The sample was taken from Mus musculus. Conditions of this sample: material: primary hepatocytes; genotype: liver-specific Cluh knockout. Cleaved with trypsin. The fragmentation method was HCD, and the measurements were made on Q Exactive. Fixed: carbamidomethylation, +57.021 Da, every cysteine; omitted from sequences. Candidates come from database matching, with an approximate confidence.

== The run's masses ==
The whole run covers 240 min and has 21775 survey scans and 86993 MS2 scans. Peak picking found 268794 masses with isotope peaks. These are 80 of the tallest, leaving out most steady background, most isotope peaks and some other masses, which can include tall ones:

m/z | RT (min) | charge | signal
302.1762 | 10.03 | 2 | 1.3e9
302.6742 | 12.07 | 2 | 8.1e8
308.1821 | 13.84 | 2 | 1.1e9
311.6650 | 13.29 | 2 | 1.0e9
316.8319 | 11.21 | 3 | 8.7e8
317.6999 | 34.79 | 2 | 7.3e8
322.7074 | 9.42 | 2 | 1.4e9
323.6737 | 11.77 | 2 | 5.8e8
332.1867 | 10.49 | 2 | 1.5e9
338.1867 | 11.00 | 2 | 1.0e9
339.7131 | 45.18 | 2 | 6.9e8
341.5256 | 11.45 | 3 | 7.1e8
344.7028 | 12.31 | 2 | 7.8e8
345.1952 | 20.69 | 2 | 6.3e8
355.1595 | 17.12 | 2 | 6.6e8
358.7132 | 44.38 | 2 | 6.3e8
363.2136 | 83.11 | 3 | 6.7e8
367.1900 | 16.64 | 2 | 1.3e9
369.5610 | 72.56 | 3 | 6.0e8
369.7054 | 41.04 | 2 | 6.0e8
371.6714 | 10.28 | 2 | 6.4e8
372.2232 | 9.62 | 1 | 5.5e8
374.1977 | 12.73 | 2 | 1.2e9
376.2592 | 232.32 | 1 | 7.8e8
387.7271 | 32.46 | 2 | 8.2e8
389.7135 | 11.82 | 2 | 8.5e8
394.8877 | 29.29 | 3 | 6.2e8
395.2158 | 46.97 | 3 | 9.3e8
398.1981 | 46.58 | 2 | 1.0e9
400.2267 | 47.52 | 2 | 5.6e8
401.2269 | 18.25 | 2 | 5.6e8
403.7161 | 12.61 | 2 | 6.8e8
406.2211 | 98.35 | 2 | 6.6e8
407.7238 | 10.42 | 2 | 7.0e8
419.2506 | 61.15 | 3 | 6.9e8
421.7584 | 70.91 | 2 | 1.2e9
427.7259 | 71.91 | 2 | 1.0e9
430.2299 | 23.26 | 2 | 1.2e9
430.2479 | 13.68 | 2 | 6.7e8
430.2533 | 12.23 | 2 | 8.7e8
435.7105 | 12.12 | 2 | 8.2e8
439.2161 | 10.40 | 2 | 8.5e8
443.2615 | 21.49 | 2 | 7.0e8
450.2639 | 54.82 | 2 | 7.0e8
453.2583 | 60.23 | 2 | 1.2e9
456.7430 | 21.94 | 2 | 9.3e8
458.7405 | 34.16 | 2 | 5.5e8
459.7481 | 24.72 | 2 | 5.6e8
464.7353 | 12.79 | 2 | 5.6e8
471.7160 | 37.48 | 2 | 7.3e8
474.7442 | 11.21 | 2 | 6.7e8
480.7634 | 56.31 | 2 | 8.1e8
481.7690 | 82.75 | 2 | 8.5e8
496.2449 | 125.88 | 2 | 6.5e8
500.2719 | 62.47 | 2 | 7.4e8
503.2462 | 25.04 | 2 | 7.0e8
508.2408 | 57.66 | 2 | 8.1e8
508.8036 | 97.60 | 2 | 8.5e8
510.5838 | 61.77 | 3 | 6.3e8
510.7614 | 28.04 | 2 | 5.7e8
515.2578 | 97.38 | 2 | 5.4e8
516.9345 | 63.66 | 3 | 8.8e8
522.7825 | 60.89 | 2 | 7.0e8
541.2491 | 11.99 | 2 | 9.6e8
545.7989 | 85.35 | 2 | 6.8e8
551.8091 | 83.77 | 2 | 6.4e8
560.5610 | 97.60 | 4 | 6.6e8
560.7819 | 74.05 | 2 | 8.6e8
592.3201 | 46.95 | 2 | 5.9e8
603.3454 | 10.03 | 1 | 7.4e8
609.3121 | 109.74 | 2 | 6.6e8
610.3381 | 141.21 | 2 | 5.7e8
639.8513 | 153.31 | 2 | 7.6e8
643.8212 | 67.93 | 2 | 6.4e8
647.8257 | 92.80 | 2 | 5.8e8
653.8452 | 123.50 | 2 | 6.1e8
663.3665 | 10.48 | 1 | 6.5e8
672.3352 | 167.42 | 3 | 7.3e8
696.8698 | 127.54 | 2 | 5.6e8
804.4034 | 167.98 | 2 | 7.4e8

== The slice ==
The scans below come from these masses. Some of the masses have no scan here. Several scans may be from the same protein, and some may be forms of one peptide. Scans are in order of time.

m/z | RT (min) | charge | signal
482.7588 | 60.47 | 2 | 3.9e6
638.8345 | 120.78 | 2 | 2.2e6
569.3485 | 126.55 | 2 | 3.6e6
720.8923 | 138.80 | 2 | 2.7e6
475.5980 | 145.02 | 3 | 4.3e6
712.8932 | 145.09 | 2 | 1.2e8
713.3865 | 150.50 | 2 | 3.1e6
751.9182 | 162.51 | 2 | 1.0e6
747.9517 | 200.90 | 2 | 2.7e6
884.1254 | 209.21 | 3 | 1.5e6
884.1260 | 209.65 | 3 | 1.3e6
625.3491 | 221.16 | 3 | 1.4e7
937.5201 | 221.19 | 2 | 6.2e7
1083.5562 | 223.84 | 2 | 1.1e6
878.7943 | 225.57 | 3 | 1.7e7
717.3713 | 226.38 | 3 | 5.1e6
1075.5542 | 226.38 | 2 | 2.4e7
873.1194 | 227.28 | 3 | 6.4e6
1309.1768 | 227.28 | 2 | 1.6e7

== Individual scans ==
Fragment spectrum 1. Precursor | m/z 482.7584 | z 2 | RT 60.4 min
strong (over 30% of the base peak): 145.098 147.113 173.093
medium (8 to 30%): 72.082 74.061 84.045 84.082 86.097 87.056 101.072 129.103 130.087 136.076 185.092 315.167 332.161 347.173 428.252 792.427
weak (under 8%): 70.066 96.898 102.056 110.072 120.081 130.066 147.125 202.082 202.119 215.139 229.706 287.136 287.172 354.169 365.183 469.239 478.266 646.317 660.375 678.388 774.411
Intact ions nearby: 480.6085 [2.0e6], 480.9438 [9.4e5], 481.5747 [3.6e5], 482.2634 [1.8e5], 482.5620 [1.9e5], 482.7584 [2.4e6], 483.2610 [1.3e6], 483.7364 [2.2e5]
Suggested sequence: TANSLLW[Dioxidation]K - 90%
From: Carboxylesterase 1D (Ces1d, Q8VCT4)
Marked peaks: {"74.061": "a1", "84.082": "K-NH3 immonium", "86.097": "L/I immonium", "87.056": "N immonium", "129.103": "y1-H2O", "130.087": "y1-NH3", "145.098": "a2", "147.113": "y1", "173.093": "b2", "202.082": "internal NS", "287.136": "b3", "315.167": "internal NSL", "332.161": "internal LW[Dioxidation]", "347.173": "y2-H2O", "365.183": "y2", "428.252": "internal NSLL", "469.239": "b5-H2O", "478.266": "y3", "660.375": "y5-H2O", "678.388": "y5", "774.411": "y6-H2O", "792.427": "y6"}

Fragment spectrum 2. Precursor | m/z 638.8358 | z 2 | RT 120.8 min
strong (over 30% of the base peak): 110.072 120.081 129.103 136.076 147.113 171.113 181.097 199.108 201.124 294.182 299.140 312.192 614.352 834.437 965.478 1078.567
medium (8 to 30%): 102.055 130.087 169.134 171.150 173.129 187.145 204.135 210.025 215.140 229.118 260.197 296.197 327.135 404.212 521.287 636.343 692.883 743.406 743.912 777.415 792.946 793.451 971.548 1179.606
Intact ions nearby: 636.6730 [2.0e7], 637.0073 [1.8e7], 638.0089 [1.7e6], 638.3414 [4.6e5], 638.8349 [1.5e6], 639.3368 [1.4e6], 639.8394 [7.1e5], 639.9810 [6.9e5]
Suggested sequence: PTLMGYPLAEGK - 99%
From: Carboxylesterase 1D (Ces1d, Q8VCT4)
Marked peaks: {"102.055": "E immonium", "129.103": "y1-H2O", "130.087": "y1-NH3", "136.076": "Y immonium", "147.113": "y1", "171.113": "a2", "181.097": "b2-H2O", "187.145": "internal TL-CO", "199.108": "b2", "204.135": "y2", "215.140": "internal TL", "294.182": "b3-H2O", "312.192": "b3", "404.212": "y4", "614.352": "y6", "777.415": "y7", "834.437": "y8", "965.478": "y9", "1078.567": "y10", "1179.606": "y11"}

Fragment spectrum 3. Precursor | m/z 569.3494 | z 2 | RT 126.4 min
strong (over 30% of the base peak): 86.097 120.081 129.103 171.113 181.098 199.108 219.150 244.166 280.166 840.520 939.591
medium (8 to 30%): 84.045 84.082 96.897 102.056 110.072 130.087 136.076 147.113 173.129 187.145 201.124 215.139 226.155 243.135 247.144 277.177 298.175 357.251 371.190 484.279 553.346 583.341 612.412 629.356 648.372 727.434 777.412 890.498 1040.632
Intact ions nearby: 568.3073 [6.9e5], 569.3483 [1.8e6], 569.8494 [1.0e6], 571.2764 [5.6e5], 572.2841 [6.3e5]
Suggested sequence: PTVIDGVVLPK - 75%; alternatively PTVLDGVVLPK - 20%
Mass alone cannot separate the I and L versions.
From: Carboxylesterase 1D (Ces1d, Q8VCT4)
Marked peaks (first sequence): {"84.082": "K-NH3 immonium", "86.097": "L/I immonium", "129.103": "y1-H2O", "130.087": "y1-NH3", "147.113": "y1", "171.113": "a2", "173.129": "internal TV-CO", "181.098": "b2-H2O", "199.108": "b2", "201.124": "internal TV", "226.155": "y2-H2O", "244.166": "y2", "280.166": "b3-H2O", "298.175": "b3", "357.251": "y3", "371.190": "internal DGVV", "612.412": "y6", "727.434": "y7", "840.520": "y8", "939.591": "y9", "1040.632": "y10"}

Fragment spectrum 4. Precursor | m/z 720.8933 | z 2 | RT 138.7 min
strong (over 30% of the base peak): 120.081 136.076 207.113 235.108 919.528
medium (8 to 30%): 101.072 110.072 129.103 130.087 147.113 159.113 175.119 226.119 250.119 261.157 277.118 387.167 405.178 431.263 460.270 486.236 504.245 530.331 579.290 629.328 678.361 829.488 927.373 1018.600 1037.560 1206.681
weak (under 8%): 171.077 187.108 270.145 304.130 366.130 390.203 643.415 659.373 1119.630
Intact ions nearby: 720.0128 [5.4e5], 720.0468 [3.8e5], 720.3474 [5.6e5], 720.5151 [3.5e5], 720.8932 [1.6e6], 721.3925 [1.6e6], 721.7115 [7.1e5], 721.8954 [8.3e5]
Suggested sequence: SFSTVP[Oxidation]YIVGINK - 75%
From: Carboxylesterase 1D (Ces1d, Q8VCT4), if the peptide is right
Marked peaks: {"120.081": "F immonium", "129.103": "y1-H2O", "130.087": "y1-NH3", "136.076": "Y immonium", "147.113": "y1", "207.113": "a2", "235.108": "b2", "261.157": "y2", "277.118": "internal P[Oxidation]Y", "304.130": "b3-H2O", "390.203": "internal P[Oxidation]YI", "405.178": "b4-H2O", "431.263": "y4", "460.270": "y8 2+", "504.245": "b5-H2O", "530.331": "y5", "643.415": "y6", "919.528": "y8", "1018.600": "y9", "1119.630": "y10", "1206.681": "y11"}

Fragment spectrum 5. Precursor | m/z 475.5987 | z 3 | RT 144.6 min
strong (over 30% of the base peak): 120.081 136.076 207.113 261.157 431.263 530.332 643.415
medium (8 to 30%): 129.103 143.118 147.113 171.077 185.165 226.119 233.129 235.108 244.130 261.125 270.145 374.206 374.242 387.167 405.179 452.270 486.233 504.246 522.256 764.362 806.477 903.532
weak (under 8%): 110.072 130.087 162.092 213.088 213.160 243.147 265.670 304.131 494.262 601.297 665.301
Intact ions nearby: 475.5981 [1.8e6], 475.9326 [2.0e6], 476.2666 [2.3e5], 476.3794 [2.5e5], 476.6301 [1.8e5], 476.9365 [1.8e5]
Suggested sequence: SFSTVPYIVGINK - 99%
From: Carboxylesterase 1D (Ces1d, Q8VCT4)
Marked peaks: {"120.081": "F immonium", "129.103": "y1-H2O", "130.087": "y1-NH3", "136.076": "Y immonium", "147.113": "y1", "185.165": "internal IV-CO", "207.113": "a2", "213.160": "internal IV", "233.129": "internal PY-CO", "235.108": "b2", "243.147": "y2-H2O", "244.130": "y2-NH3", "261.125": "internal PY", "261.157": "y2", "265.670": "y5 2+", "304.131": "b3-H2O", "374.206": "internal PYI", "374.242": "y3", "405.179": "b4-H2O", "431.263": "y4", "452.270": "y8 2+", "494.262": "a5", "504.246": "b5-H2O", "522.256": "b5", "530.332": "y5", "601.297": "b6-H2O", "643.415": "y6", "764.362": "b7-H2O", "806.477": "y7", "903.532": "y8"}

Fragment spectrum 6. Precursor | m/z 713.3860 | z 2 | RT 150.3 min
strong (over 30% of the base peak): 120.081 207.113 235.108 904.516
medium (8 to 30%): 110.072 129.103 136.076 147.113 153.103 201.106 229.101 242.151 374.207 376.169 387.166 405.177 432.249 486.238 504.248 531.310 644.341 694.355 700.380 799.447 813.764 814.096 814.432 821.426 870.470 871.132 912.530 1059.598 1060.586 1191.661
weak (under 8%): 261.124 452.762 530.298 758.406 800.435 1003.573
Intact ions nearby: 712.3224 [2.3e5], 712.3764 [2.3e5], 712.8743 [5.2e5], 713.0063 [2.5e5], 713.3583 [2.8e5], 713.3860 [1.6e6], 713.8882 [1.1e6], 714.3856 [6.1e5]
Relative to scan 5, this peptide measures about 0.98 Da heavier. Recurring here: scan 5's b2 and y1. Moved by the same mass, divided by the ion's charge: that scan's y4 to 432.249, y5 to 531.310, y8 to 904.516, y8 2+ to 452.762.
Suggested sequence: SFSTVPYIVGIN[Deamidated]K - 95%
From: Carboxylesterase 1D (Ces1d, Q8VCT4)
Marked peaks: {"120.081": "F immonium", "129.103": "y1-H2O", "136.076": "Y immonium", "147.113": "y1", "207.113": "a2", "235.108": "b2", "261.124": "internal PY", "374.207": "internal PYI", "405.177": "b4-H2O", "432.249": "y4", "452.762": "y8 2+", "504.248": "b5-H2O", "530.298": "internal PYIVG", "531.310": "y5", "904.516": "y8", "1003.573": "y9", "1191.661": "y11"}

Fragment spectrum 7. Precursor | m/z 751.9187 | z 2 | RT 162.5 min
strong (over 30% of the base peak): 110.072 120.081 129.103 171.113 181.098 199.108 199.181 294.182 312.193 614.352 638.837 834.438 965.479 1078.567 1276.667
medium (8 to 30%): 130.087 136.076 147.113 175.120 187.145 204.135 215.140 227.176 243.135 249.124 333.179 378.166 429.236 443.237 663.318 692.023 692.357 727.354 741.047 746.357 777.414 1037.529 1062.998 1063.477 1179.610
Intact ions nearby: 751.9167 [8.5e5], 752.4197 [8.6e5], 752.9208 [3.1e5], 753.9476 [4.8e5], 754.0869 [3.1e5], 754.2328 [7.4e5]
Relative to scan 2, this peptide measures about 226.17 Da heavier. The peaks in common include that scan's y1, y2, y6, y7, y8, y9, y10 and y11.
Suggested sequence: IIPTLMGYPLAEGK - 99%
From: Carboxylesterase 1D (Ces1d, Q8VCT4)
Marked peaks: {"129.103": "y1-H2O", "130.087": "y1-NH3", "136.076": "Y immonium", "147.113": "y1", "171.113": "internal PT-CO", "181.098": "internal PT-H2O", "187.145": "internal TL-CO", "199.108": "internal PT", "199.181": "a2", "204.135": "y2", "215.140": "internal TL", "227.176": "b2", "294.182": "internal IPT-H2O", "312.193": "internal IPT", "333.179": "y3", "443.237": "internal PTLM", "614.352": "y6", "638.837": "y12 2+", "663.318": "internal PTLMGY", "777.414": "y7", "834.438": "y8", "965.479": "y9", "1078.567": "y10", "1179.610": "y11", "1276.667": "y12"}

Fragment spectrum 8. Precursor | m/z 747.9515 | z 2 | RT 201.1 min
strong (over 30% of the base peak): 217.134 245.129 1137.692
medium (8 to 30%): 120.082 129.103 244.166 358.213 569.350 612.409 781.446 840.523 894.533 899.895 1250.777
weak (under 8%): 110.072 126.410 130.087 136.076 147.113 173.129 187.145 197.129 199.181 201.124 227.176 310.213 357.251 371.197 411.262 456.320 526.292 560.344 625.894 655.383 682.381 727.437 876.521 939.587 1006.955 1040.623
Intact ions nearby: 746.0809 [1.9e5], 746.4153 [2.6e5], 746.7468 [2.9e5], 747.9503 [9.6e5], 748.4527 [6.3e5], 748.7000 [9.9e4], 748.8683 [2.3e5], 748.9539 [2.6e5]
Suggested sequence: PFLPTVIDGVVLPK - 75%; alternatively PFLPTVLDGVVLPK - 20%
Mass alone cannot separate the I and L versions.
From: Carboxylesterase 1D (Ces1d, Q8VCT4)
Marked peaks (first sequence): {"120.082": "F immonium", "129.103": "y1-H2O", "130.087": "y1-NH3", "147.113": "y1", "173.129": "internal TV-CO", "201.124": "internal TV", "217.134": "a2", "244.166": "y2", "245.129": "b2", "310.213": "internal VLP", "357.251": "y3", "358.213": "b3", "371.197": "internal DGVV", "411.262": "internal LPTV", "456.320": "y4", "526.292": "internal PTVID", "560.344": "y11-H2O 2+", "569.350": "y11 2+", "612.409": "y6", "625.894": "y12 2+", "655.383": "b6", "727.437": "y7", "840.523": "y8", "939.587": "y9", "1137.692": "y11", "1250.777": "y12"}

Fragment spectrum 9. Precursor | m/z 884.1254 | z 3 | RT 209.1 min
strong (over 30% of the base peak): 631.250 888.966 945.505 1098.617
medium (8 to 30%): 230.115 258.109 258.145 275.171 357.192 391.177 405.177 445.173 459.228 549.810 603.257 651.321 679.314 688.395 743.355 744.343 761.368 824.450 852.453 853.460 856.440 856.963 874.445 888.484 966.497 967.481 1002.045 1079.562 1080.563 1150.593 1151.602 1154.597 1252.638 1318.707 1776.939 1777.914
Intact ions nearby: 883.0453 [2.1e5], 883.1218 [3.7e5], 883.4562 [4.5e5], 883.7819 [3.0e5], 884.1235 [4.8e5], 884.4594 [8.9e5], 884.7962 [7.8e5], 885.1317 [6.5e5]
Suggested sequence: QEFGWIIPTLM[Oxidation]GYPLAEGKLDQK - 99%
From: Carboxylesterase 1D (Ces1d, Q8VCT4)
Marked peaks: {"230.115": "a2", "258.109": "b2", "258.145": "y2-NH3", "275.171": "y2", "357.192": "internal GWI", "391.177": "internal FGW", "405.177": "b3", "445.173": "b4-NH3", "459.228": "internal PTLM[Oxidation]", "549.810": "y10 2+", "631.250": "b5-NH3", "679.314": "internal PTLM[Oxidation]GY", "688.395": "y6", "743.355": "b6-H2O", "744.343": "b6-NH3", "761.368": "b6", "856.440": "b7-H2O", "856.963": "y16-CH4SO 2+", "874.445": "b7", "888.484": "y8", "888.966": "y16 2+", "945.505": "y17 2+", "1002.045": "y18 2+", "1098.617": "y10", "1252.638": "b22 2+", "1318.707": "y12", "1776.939": "y16"}

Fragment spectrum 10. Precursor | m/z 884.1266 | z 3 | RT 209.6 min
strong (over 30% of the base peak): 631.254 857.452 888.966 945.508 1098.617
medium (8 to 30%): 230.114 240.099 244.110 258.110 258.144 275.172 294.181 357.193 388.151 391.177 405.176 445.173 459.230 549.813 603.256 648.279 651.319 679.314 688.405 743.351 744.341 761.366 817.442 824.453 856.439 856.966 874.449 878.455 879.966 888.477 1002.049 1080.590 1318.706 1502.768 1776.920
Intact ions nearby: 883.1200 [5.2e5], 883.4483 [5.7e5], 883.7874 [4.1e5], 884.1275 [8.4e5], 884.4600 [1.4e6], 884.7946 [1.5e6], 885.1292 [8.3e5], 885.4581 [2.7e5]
Same precursor as scan 9 and at about the same time. The peaks in common include scan 9's y8, y10, y10 2+, y12, y16, y16 2+, y17 2+ and y18 2+.
Suggested sequence: QEFGWIIPTLM[Oxidation]GYPLAEGKLDQK - 99%
From: Carboxylesterase 1D (Ces1d, Q8VCT4)
Marked peaks: {"230.114": "a2", "240.099": "b2-H2O", "244.110": "internal GW", "258.110": "b2", "258.144": "y2-NH3", "275.172": "y2", "357.193": "internal GWI", "388.151": "b3-NH3", "391.177": "internal FGW", "405.176": "b3", "445.173": "b4-NH3", "459.230": "internal PTLM[Oxidation]", "549.813": "y10 2+", "631.254": "b5-NH3", "648.279": "b5", "679.314": "internal PTLM[Oxidation]GY", "688.405": "y6", "743.351": "b6-H2O", "744.341": "b6-NH3", "761.366": "b6", "817.442": "y7", "856.439": "b7-H2O", "856.966": "y16-CH4SO 2+", "874.449": "b7", "878.455": "p-NH3 3+", "879.966": "y16-H2O 2+", "888.477": "y8", "888.966": "y16 2+", "945.508": "y17 2+", "1002.049": "y18 2+", "1098.617": "y10", "1318.706": "y12", "1776.920": "y16"}

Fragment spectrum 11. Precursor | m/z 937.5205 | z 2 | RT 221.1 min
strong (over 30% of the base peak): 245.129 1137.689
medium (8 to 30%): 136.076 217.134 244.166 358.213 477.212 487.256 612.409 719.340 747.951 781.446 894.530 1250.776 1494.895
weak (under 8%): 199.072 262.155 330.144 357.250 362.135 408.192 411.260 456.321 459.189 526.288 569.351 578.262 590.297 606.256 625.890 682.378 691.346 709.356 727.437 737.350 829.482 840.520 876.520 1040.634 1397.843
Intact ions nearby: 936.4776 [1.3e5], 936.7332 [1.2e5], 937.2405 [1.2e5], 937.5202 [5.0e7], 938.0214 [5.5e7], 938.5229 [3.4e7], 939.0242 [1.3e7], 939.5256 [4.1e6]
Suggested sequence: ESYPFLPTVIDGVVLPK - 99%
From: Carboxylesterase 1D (Ces1d, Q8VCT4)
Marked peaks: {"136.076": "Y immonium", "199.072": "b2-H2O", "217.134": "internal PF-CO", "244.166": "y2", "245.129": "internal PF", "357.250": "y3", "358.213": "internal PFL", "362.135": "b3-H2O", "408.192": "internal YPF", "411.260": "internal LPTV", "456.321": "y4", "459.189": "b4-H2O", "526.288": "internal PTVID", "569.351": "y11 2+", "606.256": "b5-H2O", "612.409": "y6", "625.890": "y12 2+", "709.356": "a6", "719.340": "b6-H2O", "727.437": "y7", "737.350": "b6", "747.951": "y14 2+", "829.482": "y15 2+", "840.520": "y8", "1040.634": "y10", "1137.689": "y11", "1250.776": "y12", "1397.843": "y13", "1494.895": "y14"}

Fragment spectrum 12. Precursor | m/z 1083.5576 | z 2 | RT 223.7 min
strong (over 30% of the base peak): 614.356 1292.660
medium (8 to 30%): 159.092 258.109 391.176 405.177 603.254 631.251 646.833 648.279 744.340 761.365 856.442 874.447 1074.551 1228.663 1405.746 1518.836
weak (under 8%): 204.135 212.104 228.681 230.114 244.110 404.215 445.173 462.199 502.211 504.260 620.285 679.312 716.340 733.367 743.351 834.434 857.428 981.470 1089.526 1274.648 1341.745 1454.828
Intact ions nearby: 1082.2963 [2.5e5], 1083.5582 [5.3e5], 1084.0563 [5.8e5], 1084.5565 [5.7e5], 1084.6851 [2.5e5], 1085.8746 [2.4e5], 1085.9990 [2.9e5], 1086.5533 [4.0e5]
Against scan 9, the neutral mass is about 484.25 Da lighter. Shared peaks include that scan's b2, b3, b6 and b7. Shifted by that mass, divided by the ion's charge: that scan's y6 to 204.135 (y2 here), y10 to 614.356 (y6 here), y12 to 834.434 (y8 here), y16 to 1292.660 (y12 here), y16 2+ to 646.833 (y12 2+ here).
Suggested sequence: QEFGWIIPTLM[Oxidation]GYPLAEGK - 90%
From: Carboxylesterase 1D (Ces1d, Q8VCT4)
Marked peaks: {"159.092": "W immonium", "204.135": "y2", "230.114": "a2", "244.110": "internal GW", "258.109": "b2", "391.176": "internal FGW", "404.215": "y4", "405.177": "b3", "445.173": "b4-NH3", "462.199": "b4", "504.260": "internal FGWI", "614.356": "y6", "620.285": "a5", "631.251": "b5-NH3", "646.833": "y12 2+", "648.279": "b5", "679.312": "internal PTLM[Oxidation]GY", "733.367": "a6", "743.351": "b6-H2O", "744.340": "b6-NH3", "761.365": "b6", "834.434": "y8", "856.442": "b7-H2O", "857.428": "b7-NH3", "874.447": "b7", "981.470": "y9", "1074.551": "p-H2O 2+", "1228.663": "y12-CH4SO", "1274.648": "y12-H2O", "1292.660": "y12", "1341.745": "y13-CH4SO", "1405.746": "y13", "1454.828": "y14-CH4SO", "1518.836": "y14"}

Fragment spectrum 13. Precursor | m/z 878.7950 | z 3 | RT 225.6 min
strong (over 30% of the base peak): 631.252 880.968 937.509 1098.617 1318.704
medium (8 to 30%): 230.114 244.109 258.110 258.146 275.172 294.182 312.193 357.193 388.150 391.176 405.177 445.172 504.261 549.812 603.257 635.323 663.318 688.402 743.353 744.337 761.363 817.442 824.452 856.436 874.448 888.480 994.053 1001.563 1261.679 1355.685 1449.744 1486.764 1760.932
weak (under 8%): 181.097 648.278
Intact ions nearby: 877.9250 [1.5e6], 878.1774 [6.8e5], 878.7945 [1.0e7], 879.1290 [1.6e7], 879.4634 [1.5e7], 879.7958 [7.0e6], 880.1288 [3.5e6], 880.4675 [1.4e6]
Against scan 9, this peptide measures about 15.99 Da lighter. Shared peaks include that scan's b6, b7, y2, y6, y8, y10, y10 2+ and y12. Moved by the same mass, divided by the ion's charge: that scan's y16 to 1760.932, y16 2+ to 880.968, y17 2+ to 937.509, y18 2+ to 994.053.
Suggested sequence: QEFGWIIPTLMGYPLAEGKLDQK - 99%
From: Carboxylesterase 1D (Ces1d, Q8VCT4)
Marked peaks: {"230.114": "a2", "244.109": "internal GW", "258.110": "b2", "258.146": "y2-NH3", "275.172": "y2", "294.182": "internal IPT-H2O", "312.193": "internal IPT", "357.193": "internal GWI", "388.150": "b3-NH3", "391.176": "internal FGW", "405.177": "b3", "445.172": "b4-NH3", "504.261": "internal FGWI", "549.812": "y10 2+", "631.252": "b5-NH3", "648.278": "b5", "663.318": "internal PTLMGY", "688.402": "y6", "743.353": "b6-H2O", "744.337": "b6-NH3", "761.363": "b6", "817.442": "y7", "856.436": "b7-H2O", "874.448": "b7", "880.968": "y16 2+", "888.480": "y8", "937.509": "y17 2+", "994.053": "y18 2+", "1001.563": "y9", "1098.617": "y10", "1261.679": "y11", "1318.704": "y12", "1355.685": "b12-H2O", "1449.744": "y13", "1760.932": "y16"}

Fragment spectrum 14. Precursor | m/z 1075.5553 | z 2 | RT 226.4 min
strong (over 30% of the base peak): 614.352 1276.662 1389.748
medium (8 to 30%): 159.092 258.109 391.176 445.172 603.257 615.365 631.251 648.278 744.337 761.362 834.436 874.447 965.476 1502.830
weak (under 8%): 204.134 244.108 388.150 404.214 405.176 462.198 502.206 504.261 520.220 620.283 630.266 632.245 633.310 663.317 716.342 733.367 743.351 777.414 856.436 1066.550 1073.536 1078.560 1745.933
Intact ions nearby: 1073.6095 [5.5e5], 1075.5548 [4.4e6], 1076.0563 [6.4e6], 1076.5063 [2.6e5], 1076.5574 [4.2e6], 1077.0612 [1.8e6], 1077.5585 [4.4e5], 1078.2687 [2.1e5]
Relative to scan 12, the neutral mass is about 16.00 Da lighter. The peaks in common include that scan's b4, b5, b6, b7, y2, y4, y6 and y8. Moved by the same mass: scan 12's y9 to 965.476, y12 to 1276.662, y13 to 1389.748, y14 to 1502.830.
Suggested sequence: QEFGWIIPTLMGYPLAEGK - 99%
From: Carboxylesterase 1D (Ces1d, Q8VCT4)
Marked peaks: {"159.092": "W immonium", "204.134": "y2", "244.108": "internal GW", "258.109": "b2", "388.150": "b3-NH3", "391.176": "internal FGW", "404.214": "y4", "405.176": "b3", "445.172": "b4-NH3", "462.198": "b4", "504.261": "internal FGWI", "520.220": "internal EFGW", "614.352": "y6", "620.283": "a5", "630.266": "b5-H2O", "631.251": "b5-NH3", "648.278": "b5", "663.317": "internal PTLMGY", "733.367": "a6", "743.351": "b6-H2O", "744.337": "b6-NH3", "761.362": "b6", "777.414": "y7", "834.436": "y8", "856.436": "b7-H2O", "874.447": "b7", "965.476": "y9", "1066.550": "p-H2O 2+", "1078.560": "y10", "1276.662": "y12", "1389.748": "y13", "1502.830": "y14", "1745.933": "y16"}

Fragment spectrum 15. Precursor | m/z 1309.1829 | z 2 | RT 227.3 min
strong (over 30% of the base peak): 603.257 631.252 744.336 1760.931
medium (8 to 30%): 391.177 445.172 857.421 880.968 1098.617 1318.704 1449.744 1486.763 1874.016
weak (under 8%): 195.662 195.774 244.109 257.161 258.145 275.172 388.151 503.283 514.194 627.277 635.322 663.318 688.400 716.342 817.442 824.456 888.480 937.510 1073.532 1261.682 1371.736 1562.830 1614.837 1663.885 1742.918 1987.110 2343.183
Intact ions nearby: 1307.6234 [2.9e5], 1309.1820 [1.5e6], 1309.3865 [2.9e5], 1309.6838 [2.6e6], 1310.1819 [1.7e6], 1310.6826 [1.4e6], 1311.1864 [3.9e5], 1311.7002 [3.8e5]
Relative to scan 13, this peptide measures about 17.01 Da lighter. Shared peaks include scan 13's y8, y10, y11, y12, y13, y16, y16 2+ and y17 2+. Moved by the same mass: that scan's b5 to 631.252, b6 to 744.336, b7 to 857.421.
Suggested sequence: [Gln->pyro-Glu]-QEFGWIIPTLMGYPLAEGKLDQK - 90%
From: Carboxylesterase 1D (Ces1d, Q8VCT4)
Marked peaks: {"244.109": "internal GW", "257.161": "y2-H2O", "258.145": "y2-NH3", "275.172": "y2", "388.151": "b3", "391.177": "internal FGW", "445.172": "b4", "503.283": "y4", "603.257": "a5", "631.252": "b5", "663.318": "internal PTLMGY", "688.400": "y6", "716.342": "a6", "744.336": "b6", "817.442": "y7", "857.421": "b7", "880.968": "y16 2+", "888.480": "y8", "937.510": "y17 2+", "1098.617": "y10", "1261.682": "y11", "1318.704": "y12", "1449.744": "y13", "1562.830": "y14", "1663.885": "y15", "1742.918": "y16-H2O", "1760.931": "y16", "1874.016": "y17", "1987.110": "y18", "2343.183": "b21"}

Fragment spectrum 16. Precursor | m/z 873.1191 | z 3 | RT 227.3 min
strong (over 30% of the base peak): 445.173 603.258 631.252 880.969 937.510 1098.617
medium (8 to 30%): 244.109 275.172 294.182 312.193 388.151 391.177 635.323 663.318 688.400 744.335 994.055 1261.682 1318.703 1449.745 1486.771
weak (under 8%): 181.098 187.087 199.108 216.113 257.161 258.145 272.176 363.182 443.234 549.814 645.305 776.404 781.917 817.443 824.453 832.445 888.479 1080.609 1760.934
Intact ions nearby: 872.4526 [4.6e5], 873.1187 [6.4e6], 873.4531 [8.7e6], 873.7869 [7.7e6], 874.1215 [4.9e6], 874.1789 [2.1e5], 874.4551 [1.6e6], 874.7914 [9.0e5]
The same neutral mass as scan 15, at another charge and at about the same time. The peaks in common include scan 15's y8, y10, y11, y12, y13, y16, y16 2+ and y17 2+.
Suggested sequence: [Gln->pyro-Glu]-QEFGWIIPTLMGYPLAEGKLDQK - 99%
From: Carboxylesterase 1D (Ces1d, Q8VCT4)
Marked peaks: {"181.098": "internal PT-H2O", "199.108": "internal PT", "216.113": "internal GW-CO", "244.109": "internal GW", "257.161": "y2-H2O", "258.145": "y2-NH3", "275.172": "y2", "294.182": "internal IPT-H2O", "312.193": "internal IPT", "388.151": "b3", "391.177": "internal FGW", "443.234": "internal PTLM", "445.173": "b4", "549.814": "y10 2+", "603.258": "a5", "631.252": "b5", "663.318": "internal PTLMGY", "688.400": "y6", "744.335": "b6", "781.917": "y14 2+", "817.443": "y7", "832.445": "y15 2+", "880.969": "y16 2+", "888.479": "y8", "937.510": "y17 2+", "994.055": "y18 2+", "1080.609": "y10-H2O", "1098.617": "y10", "1261.682": "y11", "1318.703": "y12", "1449.745": "y13", "1760.934": "y16"}

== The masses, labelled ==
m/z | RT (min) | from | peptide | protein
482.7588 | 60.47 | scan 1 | TANSLLW[Dioxidation]K | Ces1d
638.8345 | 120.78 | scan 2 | PTLMGYPLAEGK | Ces1d
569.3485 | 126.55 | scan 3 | PTVIDGVVLPK (I or L uncertain) | Ces1d
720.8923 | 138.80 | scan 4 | SFSTVP[Oxidation]YIVGINK (uncertain) | Ces1d, if the peptide is right
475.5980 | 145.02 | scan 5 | SFSTVPYIVGINK | Ces1d
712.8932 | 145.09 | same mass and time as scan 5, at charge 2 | SFSTVPYIVGINK | Ces1d
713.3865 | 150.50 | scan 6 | SFSTVPYIVGIN[Deamidated]K | Ces1d
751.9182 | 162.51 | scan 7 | IIPTLMGYPLAEGK | Ces1d
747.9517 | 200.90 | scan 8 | PFLPTVIDGVVLPK (I or L uncertain) | Ces1d
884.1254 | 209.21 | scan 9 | QEFGWIIPTLM[Oxidation]GYPLAEGKLDQK | Ces1d
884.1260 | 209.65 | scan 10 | QEFGWIIPTLM[Oxidation]GYPLAEGKLDQK | Ces1d
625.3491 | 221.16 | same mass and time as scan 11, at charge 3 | ESYPFLPTVIDGVVLPK | Ces1d
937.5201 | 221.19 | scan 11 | ESYPFLPTVIDGVVLPK | Ces1d
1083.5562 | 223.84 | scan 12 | QEFGWIIPTLM[Oxidation]GYPLAEGK | Ces1d
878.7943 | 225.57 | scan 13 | QEFGWIIPTLMGYPLAEGKLDQK | Ces1d
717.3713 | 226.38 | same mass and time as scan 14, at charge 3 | QEFGWIIPTLMGYPLAEGK | Ces1d
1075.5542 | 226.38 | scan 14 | QEFGWIIPTLMGYPLAEGK | Ces1d
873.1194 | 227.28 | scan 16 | [Gln->pyro-Glu]-QEFGWIIPTLMGYPLAEGKLDQK | Ces1d
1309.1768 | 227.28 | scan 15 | [Gln->pyro-Glu]-QEFGWIIPTLMGYPLAEGKLDQK | Ces1d

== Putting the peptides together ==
- Scans 1, 2, 3, 5, 6, 7, 8, 9, 10, 11, 12, 13, 14, 15 and 16: 9 peptides of Carboxylesterase 1D (Ces1d, Q8VCT4). These scans cover residues 313-329 and 339-382 of its 565 residues. Scan 4 may belong here too.